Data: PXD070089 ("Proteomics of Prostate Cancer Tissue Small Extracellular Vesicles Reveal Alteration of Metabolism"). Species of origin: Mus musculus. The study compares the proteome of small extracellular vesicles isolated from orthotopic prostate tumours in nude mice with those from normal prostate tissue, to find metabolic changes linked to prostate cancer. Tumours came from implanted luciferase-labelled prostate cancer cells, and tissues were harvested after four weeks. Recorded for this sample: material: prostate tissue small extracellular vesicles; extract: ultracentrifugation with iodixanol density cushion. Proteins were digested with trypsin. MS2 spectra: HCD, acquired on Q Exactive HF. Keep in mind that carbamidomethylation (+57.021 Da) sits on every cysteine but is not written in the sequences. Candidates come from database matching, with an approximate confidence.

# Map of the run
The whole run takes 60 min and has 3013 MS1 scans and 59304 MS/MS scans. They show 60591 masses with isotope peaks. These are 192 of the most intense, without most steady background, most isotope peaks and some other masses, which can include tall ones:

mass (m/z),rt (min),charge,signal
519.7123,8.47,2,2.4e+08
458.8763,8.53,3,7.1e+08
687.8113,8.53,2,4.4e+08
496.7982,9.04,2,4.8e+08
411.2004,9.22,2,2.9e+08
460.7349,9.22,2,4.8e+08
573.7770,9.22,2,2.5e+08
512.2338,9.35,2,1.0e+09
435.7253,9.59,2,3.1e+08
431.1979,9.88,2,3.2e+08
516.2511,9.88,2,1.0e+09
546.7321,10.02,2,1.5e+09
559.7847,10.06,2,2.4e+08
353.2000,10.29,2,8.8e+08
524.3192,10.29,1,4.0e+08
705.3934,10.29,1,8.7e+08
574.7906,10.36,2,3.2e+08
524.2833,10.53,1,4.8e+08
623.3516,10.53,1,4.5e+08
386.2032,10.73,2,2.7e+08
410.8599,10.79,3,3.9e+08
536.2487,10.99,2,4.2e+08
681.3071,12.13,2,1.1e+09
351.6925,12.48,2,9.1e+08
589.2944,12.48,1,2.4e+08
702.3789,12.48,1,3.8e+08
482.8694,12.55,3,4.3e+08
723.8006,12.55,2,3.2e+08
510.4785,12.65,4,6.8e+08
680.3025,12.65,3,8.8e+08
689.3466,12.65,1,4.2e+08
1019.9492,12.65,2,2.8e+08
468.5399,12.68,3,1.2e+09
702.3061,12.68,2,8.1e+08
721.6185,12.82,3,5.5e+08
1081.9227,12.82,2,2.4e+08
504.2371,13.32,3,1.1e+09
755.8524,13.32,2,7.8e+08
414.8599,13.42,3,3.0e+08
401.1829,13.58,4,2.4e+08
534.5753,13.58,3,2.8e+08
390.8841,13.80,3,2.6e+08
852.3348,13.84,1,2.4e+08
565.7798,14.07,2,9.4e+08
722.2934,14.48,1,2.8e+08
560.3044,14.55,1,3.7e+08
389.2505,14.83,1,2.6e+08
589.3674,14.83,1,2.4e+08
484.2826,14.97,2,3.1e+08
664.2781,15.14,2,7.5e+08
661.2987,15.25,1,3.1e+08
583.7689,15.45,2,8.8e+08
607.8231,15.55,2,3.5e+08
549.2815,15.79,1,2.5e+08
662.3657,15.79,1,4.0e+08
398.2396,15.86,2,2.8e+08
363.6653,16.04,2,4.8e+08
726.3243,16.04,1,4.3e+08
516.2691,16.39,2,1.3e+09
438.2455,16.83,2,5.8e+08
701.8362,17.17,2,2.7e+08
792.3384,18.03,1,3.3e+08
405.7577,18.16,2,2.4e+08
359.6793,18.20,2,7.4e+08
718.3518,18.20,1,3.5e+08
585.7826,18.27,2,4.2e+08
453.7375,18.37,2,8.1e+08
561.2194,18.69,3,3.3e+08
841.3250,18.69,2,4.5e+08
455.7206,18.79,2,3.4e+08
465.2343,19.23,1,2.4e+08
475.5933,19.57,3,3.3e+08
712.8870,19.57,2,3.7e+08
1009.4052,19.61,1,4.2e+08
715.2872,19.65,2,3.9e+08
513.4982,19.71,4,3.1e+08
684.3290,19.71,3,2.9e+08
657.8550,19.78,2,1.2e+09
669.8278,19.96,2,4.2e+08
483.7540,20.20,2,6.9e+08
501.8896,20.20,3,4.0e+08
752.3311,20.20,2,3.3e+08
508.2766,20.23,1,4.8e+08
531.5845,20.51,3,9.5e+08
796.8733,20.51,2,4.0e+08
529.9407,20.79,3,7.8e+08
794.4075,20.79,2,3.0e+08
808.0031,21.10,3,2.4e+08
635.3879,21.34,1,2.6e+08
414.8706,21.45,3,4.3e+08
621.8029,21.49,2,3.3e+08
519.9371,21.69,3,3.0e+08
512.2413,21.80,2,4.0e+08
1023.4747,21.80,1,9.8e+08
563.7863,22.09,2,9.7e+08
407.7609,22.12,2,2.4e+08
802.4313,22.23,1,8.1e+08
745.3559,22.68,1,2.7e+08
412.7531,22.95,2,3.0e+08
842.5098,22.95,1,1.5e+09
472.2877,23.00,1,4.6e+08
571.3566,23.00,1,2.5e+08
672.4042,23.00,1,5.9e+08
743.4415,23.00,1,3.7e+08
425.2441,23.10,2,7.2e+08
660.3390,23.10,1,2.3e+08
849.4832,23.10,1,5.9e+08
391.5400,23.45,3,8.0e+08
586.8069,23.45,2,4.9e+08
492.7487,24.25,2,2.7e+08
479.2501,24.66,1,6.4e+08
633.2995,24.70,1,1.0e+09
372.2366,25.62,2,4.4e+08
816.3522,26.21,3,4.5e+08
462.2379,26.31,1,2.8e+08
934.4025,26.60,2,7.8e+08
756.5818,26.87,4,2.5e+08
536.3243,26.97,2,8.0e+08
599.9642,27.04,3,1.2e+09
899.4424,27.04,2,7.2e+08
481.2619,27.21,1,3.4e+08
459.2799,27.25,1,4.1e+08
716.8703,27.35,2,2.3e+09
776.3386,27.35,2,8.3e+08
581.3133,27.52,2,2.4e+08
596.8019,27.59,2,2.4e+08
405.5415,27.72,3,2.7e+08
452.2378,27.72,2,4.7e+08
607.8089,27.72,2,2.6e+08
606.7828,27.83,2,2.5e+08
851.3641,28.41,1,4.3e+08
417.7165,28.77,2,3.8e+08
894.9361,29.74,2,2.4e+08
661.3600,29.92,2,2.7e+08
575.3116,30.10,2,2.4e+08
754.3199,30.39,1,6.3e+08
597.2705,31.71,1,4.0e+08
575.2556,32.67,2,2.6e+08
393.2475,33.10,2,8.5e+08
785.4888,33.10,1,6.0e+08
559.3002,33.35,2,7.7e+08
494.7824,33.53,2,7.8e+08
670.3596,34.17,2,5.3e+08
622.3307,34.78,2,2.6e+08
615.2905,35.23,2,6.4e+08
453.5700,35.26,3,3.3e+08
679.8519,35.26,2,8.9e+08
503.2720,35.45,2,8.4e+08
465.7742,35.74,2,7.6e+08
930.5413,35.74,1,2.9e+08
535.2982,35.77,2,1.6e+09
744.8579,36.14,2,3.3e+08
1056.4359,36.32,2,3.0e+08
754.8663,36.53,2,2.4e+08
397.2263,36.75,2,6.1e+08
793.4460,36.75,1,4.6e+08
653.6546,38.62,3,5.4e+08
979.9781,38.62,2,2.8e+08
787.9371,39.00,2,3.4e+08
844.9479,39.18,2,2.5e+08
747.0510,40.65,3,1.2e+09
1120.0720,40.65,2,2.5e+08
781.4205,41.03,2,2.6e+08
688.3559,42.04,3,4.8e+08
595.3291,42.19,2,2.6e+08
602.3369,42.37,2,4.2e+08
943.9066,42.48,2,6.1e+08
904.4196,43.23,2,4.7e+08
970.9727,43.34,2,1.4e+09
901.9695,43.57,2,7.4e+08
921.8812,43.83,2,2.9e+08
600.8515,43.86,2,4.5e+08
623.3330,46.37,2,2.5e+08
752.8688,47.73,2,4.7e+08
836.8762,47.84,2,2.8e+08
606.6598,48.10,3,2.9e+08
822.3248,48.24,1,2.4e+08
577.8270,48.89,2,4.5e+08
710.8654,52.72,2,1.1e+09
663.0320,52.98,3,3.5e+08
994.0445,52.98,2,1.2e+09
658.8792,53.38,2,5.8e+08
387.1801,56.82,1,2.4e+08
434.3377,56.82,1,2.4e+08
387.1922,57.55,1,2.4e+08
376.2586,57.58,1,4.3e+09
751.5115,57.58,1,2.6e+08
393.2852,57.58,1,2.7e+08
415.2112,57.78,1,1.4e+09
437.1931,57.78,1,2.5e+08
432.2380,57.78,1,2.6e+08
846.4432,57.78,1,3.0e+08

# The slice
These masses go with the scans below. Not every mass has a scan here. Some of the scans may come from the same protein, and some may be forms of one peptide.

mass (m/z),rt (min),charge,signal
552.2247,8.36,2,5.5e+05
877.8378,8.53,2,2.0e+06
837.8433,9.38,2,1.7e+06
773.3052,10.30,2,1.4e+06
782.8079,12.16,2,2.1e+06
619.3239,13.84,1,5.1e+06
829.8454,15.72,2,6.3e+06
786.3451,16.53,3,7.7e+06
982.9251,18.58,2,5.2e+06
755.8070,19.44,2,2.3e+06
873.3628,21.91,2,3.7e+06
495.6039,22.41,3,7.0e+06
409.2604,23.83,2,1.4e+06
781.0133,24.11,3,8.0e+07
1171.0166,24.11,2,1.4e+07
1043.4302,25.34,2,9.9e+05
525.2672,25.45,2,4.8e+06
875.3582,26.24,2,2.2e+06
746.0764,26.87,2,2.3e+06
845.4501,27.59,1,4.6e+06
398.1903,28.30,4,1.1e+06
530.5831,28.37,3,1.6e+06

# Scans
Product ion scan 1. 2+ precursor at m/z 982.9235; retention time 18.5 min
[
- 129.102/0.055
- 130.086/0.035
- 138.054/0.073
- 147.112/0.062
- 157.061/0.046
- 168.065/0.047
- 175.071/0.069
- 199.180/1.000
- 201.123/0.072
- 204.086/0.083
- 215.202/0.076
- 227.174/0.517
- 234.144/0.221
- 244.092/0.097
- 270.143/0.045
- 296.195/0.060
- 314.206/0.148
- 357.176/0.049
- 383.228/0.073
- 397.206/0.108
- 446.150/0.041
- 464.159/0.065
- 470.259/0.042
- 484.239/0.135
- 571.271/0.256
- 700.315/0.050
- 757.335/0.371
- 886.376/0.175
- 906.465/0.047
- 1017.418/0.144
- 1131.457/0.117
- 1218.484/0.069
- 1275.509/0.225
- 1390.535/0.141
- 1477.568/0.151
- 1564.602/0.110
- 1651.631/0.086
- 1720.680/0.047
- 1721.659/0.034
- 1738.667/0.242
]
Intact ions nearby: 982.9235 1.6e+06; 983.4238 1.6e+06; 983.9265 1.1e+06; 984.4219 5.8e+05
Leading candidate: IISSSSDGSNMEGESSYSK (0.99)
Assigned peaks: a2+ = 199.18 | b2+ = 227.17 | y7+ = 757.34 | y5+ = 571.27 | y17+ = 1738.67 | y12+ = 1275.51 | y2+ = 234.14 | y8+ = 886.38 | y14+ = 1477.57 | b3+ = 314.21 | y9+ = 1017.42 | y13+ = 1390.54 | y4+ = 484.24 | y10+ = 1131.46 | y15+ = 1564.60 | y3+ = 397.21 | y16+ = 1651.63 | b4-H2O+ = 383.23 | IS internal = 201.12 | SS internal = 175.07 | y11+ = 1218.48 | y1+ = 147.11 | b3-H2O+ = 296.20 | y1-H2O+ = 129.10 | y6+ = 700.32 | SS-H2O internal = 157.06 | b5-H2O+ = 470.26 | y1-NH3+ = 130.09

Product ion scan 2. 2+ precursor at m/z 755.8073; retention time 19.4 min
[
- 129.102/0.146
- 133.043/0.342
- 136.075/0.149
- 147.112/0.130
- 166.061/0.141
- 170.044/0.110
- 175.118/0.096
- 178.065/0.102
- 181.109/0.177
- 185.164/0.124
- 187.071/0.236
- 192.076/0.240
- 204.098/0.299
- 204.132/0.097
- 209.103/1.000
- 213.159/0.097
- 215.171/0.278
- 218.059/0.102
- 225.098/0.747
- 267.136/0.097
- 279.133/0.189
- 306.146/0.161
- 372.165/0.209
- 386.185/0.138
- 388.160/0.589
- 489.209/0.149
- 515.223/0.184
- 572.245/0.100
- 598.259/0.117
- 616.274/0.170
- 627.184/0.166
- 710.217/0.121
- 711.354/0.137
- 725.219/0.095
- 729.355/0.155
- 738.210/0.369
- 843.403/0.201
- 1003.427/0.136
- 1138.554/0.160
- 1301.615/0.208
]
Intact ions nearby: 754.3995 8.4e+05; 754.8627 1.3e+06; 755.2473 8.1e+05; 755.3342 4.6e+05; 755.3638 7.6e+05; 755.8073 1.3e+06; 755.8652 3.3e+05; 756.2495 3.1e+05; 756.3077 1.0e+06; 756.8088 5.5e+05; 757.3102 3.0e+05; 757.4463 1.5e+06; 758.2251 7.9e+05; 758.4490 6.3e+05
Leading candidate: TFHETLNCCGSNA (0.99)
Assigned peaks: imm(C(cam)) = 133.04 | y2+ = 204.10 | y2-NH3+ = 187.07 | b7+ = 843.40 | b4+ = 515.22 | b5+ = 616.27 | b6+ = 729.36 | b3+ = 386.19 | b6-H2O+ = 711.35 | b8+ = 1003.43 | b5-H2O+ = 598.26

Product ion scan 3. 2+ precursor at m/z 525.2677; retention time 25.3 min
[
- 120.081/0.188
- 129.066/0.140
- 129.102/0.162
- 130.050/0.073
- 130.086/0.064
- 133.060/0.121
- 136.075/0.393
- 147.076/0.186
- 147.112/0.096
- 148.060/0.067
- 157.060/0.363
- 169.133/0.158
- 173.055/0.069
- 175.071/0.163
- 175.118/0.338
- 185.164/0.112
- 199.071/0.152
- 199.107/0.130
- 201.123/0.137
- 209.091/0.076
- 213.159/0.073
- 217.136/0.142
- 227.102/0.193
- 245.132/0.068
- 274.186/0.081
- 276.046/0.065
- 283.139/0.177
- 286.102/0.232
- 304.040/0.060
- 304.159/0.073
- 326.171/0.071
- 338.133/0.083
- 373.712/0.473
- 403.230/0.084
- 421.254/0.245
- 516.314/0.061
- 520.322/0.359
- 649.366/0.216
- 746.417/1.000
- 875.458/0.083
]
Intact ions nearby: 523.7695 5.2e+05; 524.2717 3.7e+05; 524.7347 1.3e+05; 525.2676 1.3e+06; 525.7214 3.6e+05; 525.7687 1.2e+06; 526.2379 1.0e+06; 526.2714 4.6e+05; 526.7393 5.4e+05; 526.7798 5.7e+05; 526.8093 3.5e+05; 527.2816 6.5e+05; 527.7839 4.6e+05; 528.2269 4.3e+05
Leading candidate: SSEPEVFVR (0.99)
Assigned peaks: y6+ = 746.42 | y6++ = 373.71 | b2-H2O+ = 157.06 | y4+ = 520.32 | y1+ = 175.12 | y3+ = 421.25 | b3-H2O+ = 286.10 | y5+ = 649.37 | EP internal = 227.10 | imm(F) = 120.08 | a2+ = 147.08 | b2+ = 175.07 | EP-CO internal = 199.11 | y7+ = 875.46 | y2+ = 274.19 | EP-H2O internal = 209.09 | PEV internal = 326.17

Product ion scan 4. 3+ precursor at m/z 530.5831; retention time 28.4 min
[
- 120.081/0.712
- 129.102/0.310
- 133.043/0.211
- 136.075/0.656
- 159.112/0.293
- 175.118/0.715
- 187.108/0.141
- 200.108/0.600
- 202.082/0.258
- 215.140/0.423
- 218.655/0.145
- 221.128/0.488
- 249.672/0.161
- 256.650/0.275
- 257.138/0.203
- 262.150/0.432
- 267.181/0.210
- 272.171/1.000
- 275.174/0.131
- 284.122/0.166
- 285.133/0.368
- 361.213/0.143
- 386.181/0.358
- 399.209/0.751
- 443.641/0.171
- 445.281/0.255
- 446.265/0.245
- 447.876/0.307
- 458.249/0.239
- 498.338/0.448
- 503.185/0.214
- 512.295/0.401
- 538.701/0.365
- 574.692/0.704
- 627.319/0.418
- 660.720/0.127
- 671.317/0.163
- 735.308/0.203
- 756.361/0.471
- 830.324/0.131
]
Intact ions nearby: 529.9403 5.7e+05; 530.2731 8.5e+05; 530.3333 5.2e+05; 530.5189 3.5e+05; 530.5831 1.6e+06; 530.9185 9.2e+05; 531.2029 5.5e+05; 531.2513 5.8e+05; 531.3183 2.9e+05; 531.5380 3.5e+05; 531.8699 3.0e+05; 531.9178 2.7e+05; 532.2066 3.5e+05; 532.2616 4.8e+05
Leading candidate: TFHFDSVEDIHSR (0.99)
Assigned peaks: y3+ = 399.21 | y1+ = 175.12 | imm(F) = 120.08 | y3++ = 200.11 | a2+ = 221.13 | y6+ = 756.36 | y2+ = 262.15 | y5+ = 627.32 | y4+ = 512.30 | FH internal = 285.13 | b3+ = 386.18 | y11+++ = 447.88 | SV-CO internal = 159.11 | y4++ = 256.65 | FH-CO internal = 257.14 | b6+ = 735.31 | y11++ = 671.32 | SV internal = 187.11

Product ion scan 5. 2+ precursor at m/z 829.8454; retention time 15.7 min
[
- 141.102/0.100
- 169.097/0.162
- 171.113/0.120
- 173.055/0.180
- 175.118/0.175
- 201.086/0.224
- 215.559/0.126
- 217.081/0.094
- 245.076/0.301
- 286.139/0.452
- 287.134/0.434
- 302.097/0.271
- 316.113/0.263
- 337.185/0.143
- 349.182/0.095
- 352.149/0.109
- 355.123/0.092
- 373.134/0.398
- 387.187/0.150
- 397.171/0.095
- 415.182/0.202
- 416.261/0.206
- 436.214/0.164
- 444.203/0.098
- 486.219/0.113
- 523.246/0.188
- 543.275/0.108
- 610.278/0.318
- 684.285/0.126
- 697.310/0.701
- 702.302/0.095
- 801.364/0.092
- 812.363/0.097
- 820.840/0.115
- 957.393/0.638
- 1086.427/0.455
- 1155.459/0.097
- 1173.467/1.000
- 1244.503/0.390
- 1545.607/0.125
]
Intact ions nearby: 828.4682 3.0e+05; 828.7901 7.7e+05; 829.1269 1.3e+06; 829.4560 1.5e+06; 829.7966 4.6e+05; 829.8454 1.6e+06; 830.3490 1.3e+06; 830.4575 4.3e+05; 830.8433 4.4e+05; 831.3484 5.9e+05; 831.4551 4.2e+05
Leading candidate: IGDEASEEMSSSSSSR (0.99)
Assigned peaks: y11+ = 1173.47 | y7+ = 697.31 | y9+ = 957.39 | y10+ = 1086.43 | b3+ = 286.14 | GDEA internal = 373.13 | y12+ = 1244.50 | y6+ = 610.28 | DE internal = 245.08 | GDE internal = 302.10 | DEA internal = 316.11 | EA internal = 201.09 | b4+ = 415.18 | y5+ = 523.25 | GD internal = 173.06 | y1+ = 175.12 | y4+ = 436.21 | a4+ = 387.19 | b7-H2O+ = 684.29 | y15+ = 1545.61 | b2+ = 171.11 | p-H2O++ = 820.84 | b5+ = 486.22 | y11-H2O+ = 1155.46 | b4-H2O+ = 397.17 | y3+ = 349.18 | SE internal = 217.08

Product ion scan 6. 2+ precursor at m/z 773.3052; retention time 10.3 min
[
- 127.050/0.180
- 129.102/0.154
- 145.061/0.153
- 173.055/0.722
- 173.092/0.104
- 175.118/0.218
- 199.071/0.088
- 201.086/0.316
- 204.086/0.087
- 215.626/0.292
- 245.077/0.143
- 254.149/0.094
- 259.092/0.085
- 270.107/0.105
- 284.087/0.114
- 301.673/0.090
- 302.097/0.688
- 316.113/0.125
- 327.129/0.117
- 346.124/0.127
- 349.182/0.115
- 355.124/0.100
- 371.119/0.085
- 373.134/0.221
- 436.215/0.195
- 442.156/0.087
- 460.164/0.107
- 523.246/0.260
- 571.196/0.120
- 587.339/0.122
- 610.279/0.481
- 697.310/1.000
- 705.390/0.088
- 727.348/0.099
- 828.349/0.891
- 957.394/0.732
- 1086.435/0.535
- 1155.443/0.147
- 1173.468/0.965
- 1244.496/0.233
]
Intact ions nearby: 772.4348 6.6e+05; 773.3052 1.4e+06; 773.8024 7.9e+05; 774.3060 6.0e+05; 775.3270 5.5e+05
Relative to scan 5, the neutral mass is about 113.08 Da lighter. The peaks in common include that scan's y4+, y5+, y6+, y7+, y9+, y10+, y11+ and y12+. Moved by the same mass: that scan's b3+ to 173.06 (b2+ here), b4+ to 302.10 (b3+ here), b5+ to 373.13 (b4+ here).
Leading candidate: GDEASEEMSSSSSSR (0.99)
Assigned peaks: y7+ = 697.31 | y11+ = 1173.47 | y8+ = 828.35 | y9+ = 957.39 | b2+ = 173.06 | b3+ = 302.10 | y10+ = 1086.44 | y6+ = 610.28 | EA internal = 201.09 | y5+ = 523.25 | y12+ = 1244.50 | b4+ = 373.13 | y1+ = 175.12 | y4+ = 436.22 | a2+ = 145.06 | y11-H2O+ = 1155.44 | DE internal = 245.08 | SEE internal = 346.12 | DEA internal = 316.11 | b6-H2O+ = 571.20 | y3+ = 349.18 | b3-H2O+ = 284.09 | b5+ = 460.16 | EA-CO internal = 173.09 | b4-H2O+ = 355.12 | b5-H2O+ = 442.16 | EE internal = 259.09

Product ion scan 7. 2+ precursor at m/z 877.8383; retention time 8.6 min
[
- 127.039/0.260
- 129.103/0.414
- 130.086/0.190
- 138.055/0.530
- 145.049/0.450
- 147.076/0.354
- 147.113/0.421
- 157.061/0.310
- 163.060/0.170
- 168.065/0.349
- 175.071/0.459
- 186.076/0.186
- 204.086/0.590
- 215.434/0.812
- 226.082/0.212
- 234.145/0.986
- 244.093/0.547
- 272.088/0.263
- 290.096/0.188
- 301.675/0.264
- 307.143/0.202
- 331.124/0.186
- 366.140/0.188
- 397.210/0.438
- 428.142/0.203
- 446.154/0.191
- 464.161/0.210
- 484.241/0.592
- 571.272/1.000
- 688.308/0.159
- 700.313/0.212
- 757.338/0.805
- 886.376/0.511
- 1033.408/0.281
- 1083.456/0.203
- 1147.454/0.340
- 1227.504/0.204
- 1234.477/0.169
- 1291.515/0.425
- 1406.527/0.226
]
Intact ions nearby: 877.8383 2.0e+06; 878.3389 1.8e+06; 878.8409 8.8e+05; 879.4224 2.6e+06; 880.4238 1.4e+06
Against scan 1, the neutral mass is about 210.17 Da lighter. Recurring here: that scan's y1+, y2+, y3+, y4+, y5+, y6+, y7+ and y8+.
Leading candidate: SSSSDGSNM(+15.99)EGESSYSK (0.99)
Assigned peaks: y5+ = 571.27 | y2+ = 234.15 | y7+ = 757.34 | y4+ = 484.24 | b3-H2O+ = 244.09 | y8+ = 886.38 | b2+ = 175.07 | y3+ = 397.21 | y12+ = 1291.52 | y1+ = 147.11 | y1-H2O+ = 129.10 | a2+ = 147.08 | y10+ = 1147.45 | b2-H2O+ = 157.06 | y9+ = 1033.41 | SSD-H2O internal = 272.09 | y13+ = 1406.53 | y6+ = 700.31 | b5+ = 464.16 | y12-CH4SO+ = 1227.50 | y10-CH4SO+ = 1083.46 | b5-H2O+ = 446.15 | y1-NH3+ = 130.09 | SSD internal = 290.10 | b4-H2O+ = 331.12 | y11+ = 1234.48

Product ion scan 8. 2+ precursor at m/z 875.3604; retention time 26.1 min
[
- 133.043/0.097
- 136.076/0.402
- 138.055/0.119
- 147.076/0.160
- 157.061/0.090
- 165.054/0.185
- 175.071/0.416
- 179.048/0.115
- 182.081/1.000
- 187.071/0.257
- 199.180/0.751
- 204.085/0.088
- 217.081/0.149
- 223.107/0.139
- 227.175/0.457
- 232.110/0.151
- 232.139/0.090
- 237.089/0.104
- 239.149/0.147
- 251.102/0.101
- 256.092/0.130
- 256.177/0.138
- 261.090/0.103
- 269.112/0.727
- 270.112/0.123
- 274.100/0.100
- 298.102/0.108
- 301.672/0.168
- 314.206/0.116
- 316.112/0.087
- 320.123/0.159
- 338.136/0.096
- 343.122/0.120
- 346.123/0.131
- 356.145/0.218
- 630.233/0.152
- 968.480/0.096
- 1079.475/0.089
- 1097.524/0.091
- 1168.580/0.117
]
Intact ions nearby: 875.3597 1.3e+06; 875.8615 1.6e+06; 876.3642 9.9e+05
Compared with scan 1, the neutral mass is about 215.13 Da lighter. Recurring here: scan 1's b2+ and b3+. Moved by the same mass: that scan's y3+ to 182.08 (y1+ here), y4+ to 269.11 (y2+ here), y5+ to 356.15 (y3+ here).
Leading candidate: IISSSSDGSNMEGESSY (0.90)
Assigned peaks: y1+ = 182.08 | a2+ = 199.18 | y2+ = 269.11 | b2+ = 227.18 | SS internal = 175.07 | imm(Y) = 136.08 | EG internal = 187.07 | y3+ = 356.15 | SS-CO internal = 147.08 | ES internal = 217.08 | b3+ = 314.21 | EGE-H2O internal = 298.10 | ME internal = 261.09 | y2-H2O+ = 251.10 | y3-H2O+ = 338.14 | SS-H2O internal = 157.06 | b11+ = 1079.48 | EGE internal = 316.11

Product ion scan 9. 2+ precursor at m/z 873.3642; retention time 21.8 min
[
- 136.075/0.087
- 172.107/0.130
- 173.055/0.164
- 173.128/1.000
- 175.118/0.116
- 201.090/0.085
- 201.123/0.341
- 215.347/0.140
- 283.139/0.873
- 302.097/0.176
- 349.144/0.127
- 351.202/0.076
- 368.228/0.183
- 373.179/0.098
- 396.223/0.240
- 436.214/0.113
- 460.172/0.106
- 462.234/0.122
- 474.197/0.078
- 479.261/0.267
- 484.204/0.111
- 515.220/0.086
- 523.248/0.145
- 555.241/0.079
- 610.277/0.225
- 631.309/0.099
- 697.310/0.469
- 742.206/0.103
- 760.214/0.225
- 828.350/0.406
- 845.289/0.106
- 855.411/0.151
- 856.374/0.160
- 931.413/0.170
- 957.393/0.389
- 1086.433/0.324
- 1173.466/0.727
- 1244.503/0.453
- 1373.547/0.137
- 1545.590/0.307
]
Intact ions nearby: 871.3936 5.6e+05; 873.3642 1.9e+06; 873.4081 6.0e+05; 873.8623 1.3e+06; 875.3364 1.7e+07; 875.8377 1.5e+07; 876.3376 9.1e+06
Relative to scan 5, this peptide measures about 87.04 Da heavier. Shared peaks include scan 5's y5+, y6+, y7+, y9+, y10+, y11+, y12+ and y15+.
Leading candidate: SIGDEASEEMSSSSSSR (0.99)
Assigned peaks: a2+ = 173.13 | y11+ = 1173.47 | y7+ = 697.31 | y12+ = 1244.50 | y8+ = 828.35 | y9+ = 957.39 | b2+ = 201.12 | y10+ = 1086.43 | y15+ = 1545.59 | y6+ = 610.28 | GDE internal = 302.10 | GD internal = 173.06 | y5+ = 523.25 | y13+ = 1373.55 | y1+ = 175.12 | y4+ = 436.21 | b5-H2O+ = 484.20 | b6-H2O+ = 555.24

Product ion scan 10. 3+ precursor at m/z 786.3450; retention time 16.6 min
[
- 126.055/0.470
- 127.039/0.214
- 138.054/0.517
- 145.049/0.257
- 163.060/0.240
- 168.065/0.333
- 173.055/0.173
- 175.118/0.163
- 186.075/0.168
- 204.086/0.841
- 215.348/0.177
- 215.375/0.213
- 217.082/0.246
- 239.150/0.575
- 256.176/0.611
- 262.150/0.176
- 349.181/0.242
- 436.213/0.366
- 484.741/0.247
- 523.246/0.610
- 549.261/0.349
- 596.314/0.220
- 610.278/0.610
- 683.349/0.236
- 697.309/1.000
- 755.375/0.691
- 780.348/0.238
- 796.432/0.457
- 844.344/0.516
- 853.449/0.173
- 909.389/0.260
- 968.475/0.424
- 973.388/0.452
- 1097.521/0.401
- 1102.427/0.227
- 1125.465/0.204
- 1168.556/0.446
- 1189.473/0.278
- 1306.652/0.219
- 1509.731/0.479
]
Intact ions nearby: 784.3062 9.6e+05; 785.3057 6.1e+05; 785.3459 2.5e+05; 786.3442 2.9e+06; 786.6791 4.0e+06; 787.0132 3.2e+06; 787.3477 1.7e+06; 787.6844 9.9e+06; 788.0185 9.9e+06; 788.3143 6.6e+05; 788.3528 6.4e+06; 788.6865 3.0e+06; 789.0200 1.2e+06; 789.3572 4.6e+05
Relative to scan 9, the neutral mass is about 611.30 Da heavier. Shared peaks include that scan's y1+, y4+, y5+, y6+ and y7+.
Leading candidate: VRPQDSIGDEASEEM(+15.99)SSSSSSR (0.99)
Assigned peaks: y7+ = 697.31 | b2+ = 256.18 | y5+ = 523.25 | y6+ = 610.28 | b2-NH3+ = 239.15 | y8+ = 844.34 | b7+ = 796.43 | y9+ = 973.39 | b11+ = 1168.56 | b9+ = 968.48 | b10+ = 1097.52 | y4+ = 436.21 | b10++ = 549.26 | y9-CH4SO+ = 909.39 | b9++ = 484.74 | SE internal = 217.08 | y3+ = 349.18 | y8-CH4SO+ = 780.35 | b6+ = 683.35 | y10+ = 1102.43 | b5+ = 596.31 | y11-CH4SO+ = 1125.47 | y2+ = 262.15 | b8+ = 853.45 | GD internal = 173.06 | y1+ = 175.12

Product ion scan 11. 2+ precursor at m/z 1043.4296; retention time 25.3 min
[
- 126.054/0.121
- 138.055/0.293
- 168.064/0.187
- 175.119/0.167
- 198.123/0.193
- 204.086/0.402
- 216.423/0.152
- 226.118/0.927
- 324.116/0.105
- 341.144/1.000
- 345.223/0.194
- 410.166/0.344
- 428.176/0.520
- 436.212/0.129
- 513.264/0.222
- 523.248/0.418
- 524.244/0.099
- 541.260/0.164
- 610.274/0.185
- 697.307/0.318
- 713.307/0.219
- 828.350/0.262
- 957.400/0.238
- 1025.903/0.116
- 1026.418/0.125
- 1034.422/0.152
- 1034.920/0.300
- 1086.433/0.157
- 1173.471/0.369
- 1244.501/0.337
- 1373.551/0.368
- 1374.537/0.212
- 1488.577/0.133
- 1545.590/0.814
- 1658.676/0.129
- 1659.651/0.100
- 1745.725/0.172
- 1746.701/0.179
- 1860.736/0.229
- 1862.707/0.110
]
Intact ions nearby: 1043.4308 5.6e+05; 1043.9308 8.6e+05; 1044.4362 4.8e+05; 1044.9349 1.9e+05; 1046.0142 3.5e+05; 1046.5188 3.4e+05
Compared with scan 9, the neutral mass is about 340.13 Da heavier. Shared peaks include that scan's y7+, y8+, y9+, y10+, y11+, y12+, y13+ and y15+. Moved by the same mass: that scan's b2+ to 541.26 (b5+ here).
Leading candidate: PQDSIGDEASEEMSSSSSSR (0.99)
Assigned peaks: b3+ = 341.14 | b2+ = 226.12 | y15+ = 1545.59 | b4+ = 428.18 | y5+ = 523.25 | y11+ = 1173.47 | y13+ = 1373.55 | b4-H2O+ = 410.17 | y12+ = 1244.50 | y7+ = 697.31 | p-NH3++ = 1034.92 | y8+ = 828.35 | y9+ = 957.40 | y18+ = 1860.74 | a5+ = 513.26 | b7+ = 713.31 | a2+ = 198.12 | y6+ = 610.27 | y1+ = 175.12 | b5+ = 541.26 | y10+ = 1086.43 | p-H2O++ = 1034.42 | y14+ = 1488.58 | y4+ = 436.21 | y16+ = 1658.68 | b3-NH3+ = 324.12

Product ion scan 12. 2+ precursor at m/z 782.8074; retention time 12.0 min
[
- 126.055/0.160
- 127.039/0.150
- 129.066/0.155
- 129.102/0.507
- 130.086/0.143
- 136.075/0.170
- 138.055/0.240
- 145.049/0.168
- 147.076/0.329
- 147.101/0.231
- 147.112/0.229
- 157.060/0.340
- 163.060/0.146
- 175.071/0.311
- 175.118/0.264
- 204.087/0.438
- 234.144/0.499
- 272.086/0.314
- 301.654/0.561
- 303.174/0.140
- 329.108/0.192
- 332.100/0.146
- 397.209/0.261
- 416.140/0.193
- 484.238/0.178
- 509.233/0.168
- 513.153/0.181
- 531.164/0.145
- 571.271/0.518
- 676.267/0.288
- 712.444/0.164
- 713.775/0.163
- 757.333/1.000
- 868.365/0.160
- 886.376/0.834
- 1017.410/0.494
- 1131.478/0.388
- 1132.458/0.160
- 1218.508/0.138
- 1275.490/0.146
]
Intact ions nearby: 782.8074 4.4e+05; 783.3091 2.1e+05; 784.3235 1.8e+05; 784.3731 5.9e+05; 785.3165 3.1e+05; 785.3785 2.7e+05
Compared with scan 1, this peptide measures about 400.23 Da lighter. The peaks in common include scan 1's y1+, y2+, y3+, y4+, y5+, y7+, y8+ and y9+.
Leading candidate: SSDGSNMEGESSYSK (0.99)
Assigned peaks: y7+ = 757.33 | y8+ = 886.38 | y5+ = 571.27 | y1-H2O+ = 129.10 | y2+ = 234.14 | y9+ = 1017.41 | b2-H2O+ = 157.06 | a2+ = 147.08 | b3-H2O+ = 272.09 | b2+ = 175.07 | y3+ = 397.21 | y1+ = 147.11 | b5-H2O+ = 416.14 | b4-H2O+ = 329.11 | y4+ = 484.24 | imm(Y) = 136.08 | y8-H2O+ = 868.37 | b6-NH3+ = 531.16 | y1-NH3+ = 130.09

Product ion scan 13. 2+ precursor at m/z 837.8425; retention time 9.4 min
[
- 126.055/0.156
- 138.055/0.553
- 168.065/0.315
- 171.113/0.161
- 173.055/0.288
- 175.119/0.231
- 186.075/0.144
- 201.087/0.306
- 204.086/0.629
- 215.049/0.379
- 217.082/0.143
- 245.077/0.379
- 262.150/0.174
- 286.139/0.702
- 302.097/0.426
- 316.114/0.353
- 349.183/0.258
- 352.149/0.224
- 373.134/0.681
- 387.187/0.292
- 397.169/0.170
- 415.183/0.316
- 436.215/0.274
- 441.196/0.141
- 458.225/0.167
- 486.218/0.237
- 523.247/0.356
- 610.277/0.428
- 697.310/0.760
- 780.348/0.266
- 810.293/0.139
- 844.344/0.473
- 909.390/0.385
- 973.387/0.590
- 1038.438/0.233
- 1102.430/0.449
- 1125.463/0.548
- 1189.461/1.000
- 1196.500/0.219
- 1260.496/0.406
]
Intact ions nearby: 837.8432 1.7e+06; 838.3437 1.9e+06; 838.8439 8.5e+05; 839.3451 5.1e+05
Relative to scan 5, the neutral mass is about 15.99 Da heavier. Recurring here: that scan's b4+, b5+, y1+, y3+, y4+, y5+, y6+ and y7+. Shifted by that mass: scan 5's y9+ to 973.39, y10+ to 1102.43, y11+ to 1189.46, y12+ to 1260.50.
Leading candidate: IGDEASEEM(+15.99)SSSSSSR (0.99)
Assigned peaks: y11+ = 1189.46 | y7+ = 697.31 | b3+ = 286.14 | GDEA internal = 373.13 | y9+ = 973.39 | y11-CH4SO+ = 1125.46 | y8+ = 844.34 | y10+ = 1102.43 | y6+ = 610.28 | GDE internal = 302.10 | y12+ = 1260.50 | y9-CH4SO+ = 909.39 | DE internal = 245.08 | y5+ = 523.25 | DEA internal = 316.11 | b4+ = 415.18 | EA internal = 201.09 | a4+ = 387.19 | GD internal = 173.06 | y4+ = 436.22 | y8-CH4SO+ = 780.35 | y3+ = 349.18 | b5+ = 486.22 | y10-CH4SO+ = 1038.44 | y1+ = 175.12 | y12-CH4SO+ = 1196.50 | y2+ = 262.15 | b4-H2O+ = 397.17 | a5+ = 458.23 | b2+ = 171.11 | SE internal = 217.08

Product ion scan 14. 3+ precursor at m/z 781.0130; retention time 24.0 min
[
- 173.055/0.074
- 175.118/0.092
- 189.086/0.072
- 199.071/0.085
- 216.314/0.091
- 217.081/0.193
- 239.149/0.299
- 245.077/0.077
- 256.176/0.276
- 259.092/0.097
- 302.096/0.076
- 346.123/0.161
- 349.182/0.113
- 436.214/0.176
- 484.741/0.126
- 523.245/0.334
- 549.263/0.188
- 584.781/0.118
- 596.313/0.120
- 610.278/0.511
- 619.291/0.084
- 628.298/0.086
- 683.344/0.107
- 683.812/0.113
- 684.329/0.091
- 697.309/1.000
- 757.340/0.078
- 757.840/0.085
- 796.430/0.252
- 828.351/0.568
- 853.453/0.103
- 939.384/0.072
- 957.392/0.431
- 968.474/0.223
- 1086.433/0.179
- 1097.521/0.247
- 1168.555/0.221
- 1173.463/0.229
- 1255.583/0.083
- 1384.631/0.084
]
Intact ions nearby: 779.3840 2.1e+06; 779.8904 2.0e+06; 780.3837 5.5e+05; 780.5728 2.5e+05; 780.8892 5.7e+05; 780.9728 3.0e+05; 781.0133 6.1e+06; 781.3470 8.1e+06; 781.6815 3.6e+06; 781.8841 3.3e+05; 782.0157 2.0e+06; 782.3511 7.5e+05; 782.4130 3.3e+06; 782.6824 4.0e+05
Relative to scan 10, this peptide measures about 16.00 Da lighter. Recurring here: scan 10's b10++, b11+, y1+, y3+, y4+, y5+, y6+ and y7+. Shifted by that mass: scan 10's y8+ to 828.35, y9+ to 957.39, y10+ to 1086.43.
Leading candidate: VRPQDSIGDEASEEMSSSSSSR (0.99)
Assigned peaks: y7+ = 697.31 | y8+ = 828.35 | y6+ = 610.28 | y9+ = 957.39 | y5+ = 523.25 | b2-NH3+ = 239.15 | b2+ = 256.18 | b7+ = 796.43 | b10+ = 1097.52 | y11+ = 1173.46 | b9+ = 968.47 | b11+ = 1168.56 | SE internal = 217.08 | b10++ = 549.26 | y10+ = 1086.43 | y4+ = 436.21 | SEE internal = 346.12 | b9++ = 484.74 | b5+ = 596.31 | b11++ = 584.78 | b13-H2O++ = 683.81 | y3+ = 349.18 | b6+ = 683.34 | b8+ = 853.45 | EE internal = 259.09 | y1+ = 175.12 | b12++ = 628.30 | b14++ iso1 = 757.84 | SE-H2O internal = 199.07 | b13+ = 1384.63 | b12-H2O++ = 619.29 | b12+ = 1255.58 | b14++ = 757.34 | DE internal = 245.08 | GDE internal = 302.10 | GD internal = 173.06 | y9-H2O+ = 939.38 | SE-CO internal = 189.09

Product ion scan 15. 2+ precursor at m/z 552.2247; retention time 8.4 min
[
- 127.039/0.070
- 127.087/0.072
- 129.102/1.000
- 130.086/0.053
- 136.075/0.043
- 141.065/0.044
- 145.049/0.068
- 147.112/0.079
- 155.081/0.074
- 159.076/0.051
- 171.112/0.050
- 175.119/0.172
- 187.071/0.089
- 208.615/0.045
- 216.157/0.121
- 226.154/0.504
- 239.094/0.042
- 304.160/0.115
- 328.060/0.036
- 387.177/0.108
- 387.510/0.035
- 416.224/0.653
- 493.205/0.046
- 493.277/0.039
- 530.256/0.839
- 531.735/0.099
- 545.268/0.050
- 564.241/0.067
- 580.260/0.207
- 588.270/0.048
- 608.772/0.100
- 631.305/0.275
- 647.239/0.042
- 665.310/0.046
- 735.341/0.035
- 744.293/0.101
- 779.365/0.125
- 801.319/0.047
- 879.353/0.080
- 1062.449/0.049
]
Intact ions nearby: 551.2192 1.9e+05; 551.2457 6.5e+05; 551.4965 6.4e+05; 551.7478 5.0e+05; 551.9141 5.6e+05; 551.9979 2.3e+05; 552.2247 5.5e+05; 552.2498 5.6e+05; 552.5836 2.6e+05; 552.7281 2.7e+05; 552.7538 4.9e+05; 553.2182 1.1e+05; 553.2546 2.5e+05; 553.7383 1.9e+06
Leading candidate: ADESHAGCEK (0.80) or other (0.20)
Assigned peaks: y1-H2O+ = 129.10 | b2+ = 187.07 | y1+ = 147.11 | y5+ = 564.24 | y1-NH3+ = 130.09 | a2+ = 159.08 | y4+ = 493.21

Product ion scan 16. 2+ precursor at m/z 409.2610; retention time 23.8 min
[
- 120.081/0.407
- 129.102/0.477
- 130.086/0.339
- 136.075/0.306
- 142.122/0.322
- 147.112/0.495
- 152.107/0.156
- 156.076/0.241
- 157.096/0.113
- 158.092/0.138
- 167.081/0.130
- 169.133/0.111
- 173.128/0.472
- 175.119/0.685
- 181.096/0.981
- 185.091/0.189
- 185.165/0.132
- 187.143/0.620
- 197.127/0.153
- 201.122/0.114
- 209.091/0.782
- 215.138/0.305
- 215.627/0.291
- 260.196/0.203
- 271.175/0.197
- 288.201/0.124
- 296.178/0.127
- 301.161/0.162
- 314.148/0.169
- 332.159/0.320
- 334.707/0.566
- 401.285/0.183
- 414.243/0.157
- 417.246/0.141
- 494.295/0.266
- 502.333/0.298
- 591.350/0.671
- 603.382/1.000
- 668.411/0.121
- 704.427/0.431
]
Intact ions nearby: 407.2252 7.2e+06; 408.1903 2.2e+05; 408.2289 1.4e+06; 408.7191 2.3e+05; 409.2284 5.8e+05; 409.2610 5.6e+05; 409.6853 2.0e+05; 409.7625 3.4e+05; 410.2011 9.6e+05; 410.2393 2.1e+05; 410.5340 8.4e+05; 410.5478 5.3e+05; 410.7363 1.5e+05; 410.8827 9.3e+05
Leading candidate: LTTTILR (0.98)
Assigned peaks: y5+ = 603.38 | y1+ = 175.12 | a2+ = 187.14 | y6+ = 704.43 | b2+ = 215.14 | y4+ = 502.33 | y2-NH3+ = 271.18 | y3+ = 401.29 | b2-H2O+ = 197.13 | y1-NH3+ = 158.09 | y2+ = 288.20

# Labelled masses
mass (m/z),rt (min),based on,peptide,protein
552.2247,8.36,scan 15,ADESHAGCEK (uncertain),"ALB of Bos taurus, a contaminant, if the peptide is right"
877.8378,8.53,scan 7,SSSSDGSNM(+15.99)EGESSYSK,Svs4
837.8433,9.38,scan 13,IGDEASEEM(+15.99)SSSSSSR,Svs4
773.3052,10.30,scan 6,GDEASEEMSSSSSSR,Svs4
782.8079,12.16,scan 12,SSDGSNMEGESSYSK,Svs4
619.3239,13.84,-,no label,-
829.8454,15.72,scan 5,IGDEASEEMSSSSSSR,Svs4
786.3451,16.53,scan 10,VRPQDSIGDEASEEM(+15.99)SSSSSSR,Svs4
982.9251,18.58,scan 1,IISSSSDGSNMEGESSYSK,Svs4
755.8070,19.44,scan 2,TFHETLNCCGSNA,Cd81
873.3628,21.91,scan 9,SIGDEASEEMSSSSSSR,Svs4
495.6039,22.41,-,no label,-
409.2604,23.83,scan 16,LTTTILR,Cd81
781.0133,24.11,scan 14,VRPQDSIGDEASEEMSSSSSSR,Svs4
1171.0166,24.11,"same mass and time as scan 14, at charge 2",VRPQDSIGDEASEEMSSSSSSR,Svs4
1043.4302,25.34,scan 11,PQDSIGDEASEEMSSSSSSR,Svs4
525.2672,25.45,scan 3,SSEPEVFVR,Svs4
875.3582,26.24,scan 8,IISSSSDGSNMEGESSY,Svs4
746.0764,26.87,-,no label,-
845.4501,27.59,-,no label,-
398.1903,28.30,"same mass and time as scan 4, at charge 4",TFHFDSVEDIHSR,Serpinb1a
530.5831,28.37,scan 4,TFHFDSVEDIHSR,Serpinb1a

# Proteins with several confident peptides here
- Scans 1, 3, 5, 6, 7, 8, 9, 10, 11, 12, 13 and 14: 10 peptides of Seminal vesicle secretory protein 4 (Svs4, P18419). These scans cover residues 50-78 and 83-101 of its 113 residues.
- Scans 2 and 16: 2 peptides of CD81 antigen (Cd81, P35762). These scans cover residues 149-161 and 165-171 of its 236 residues.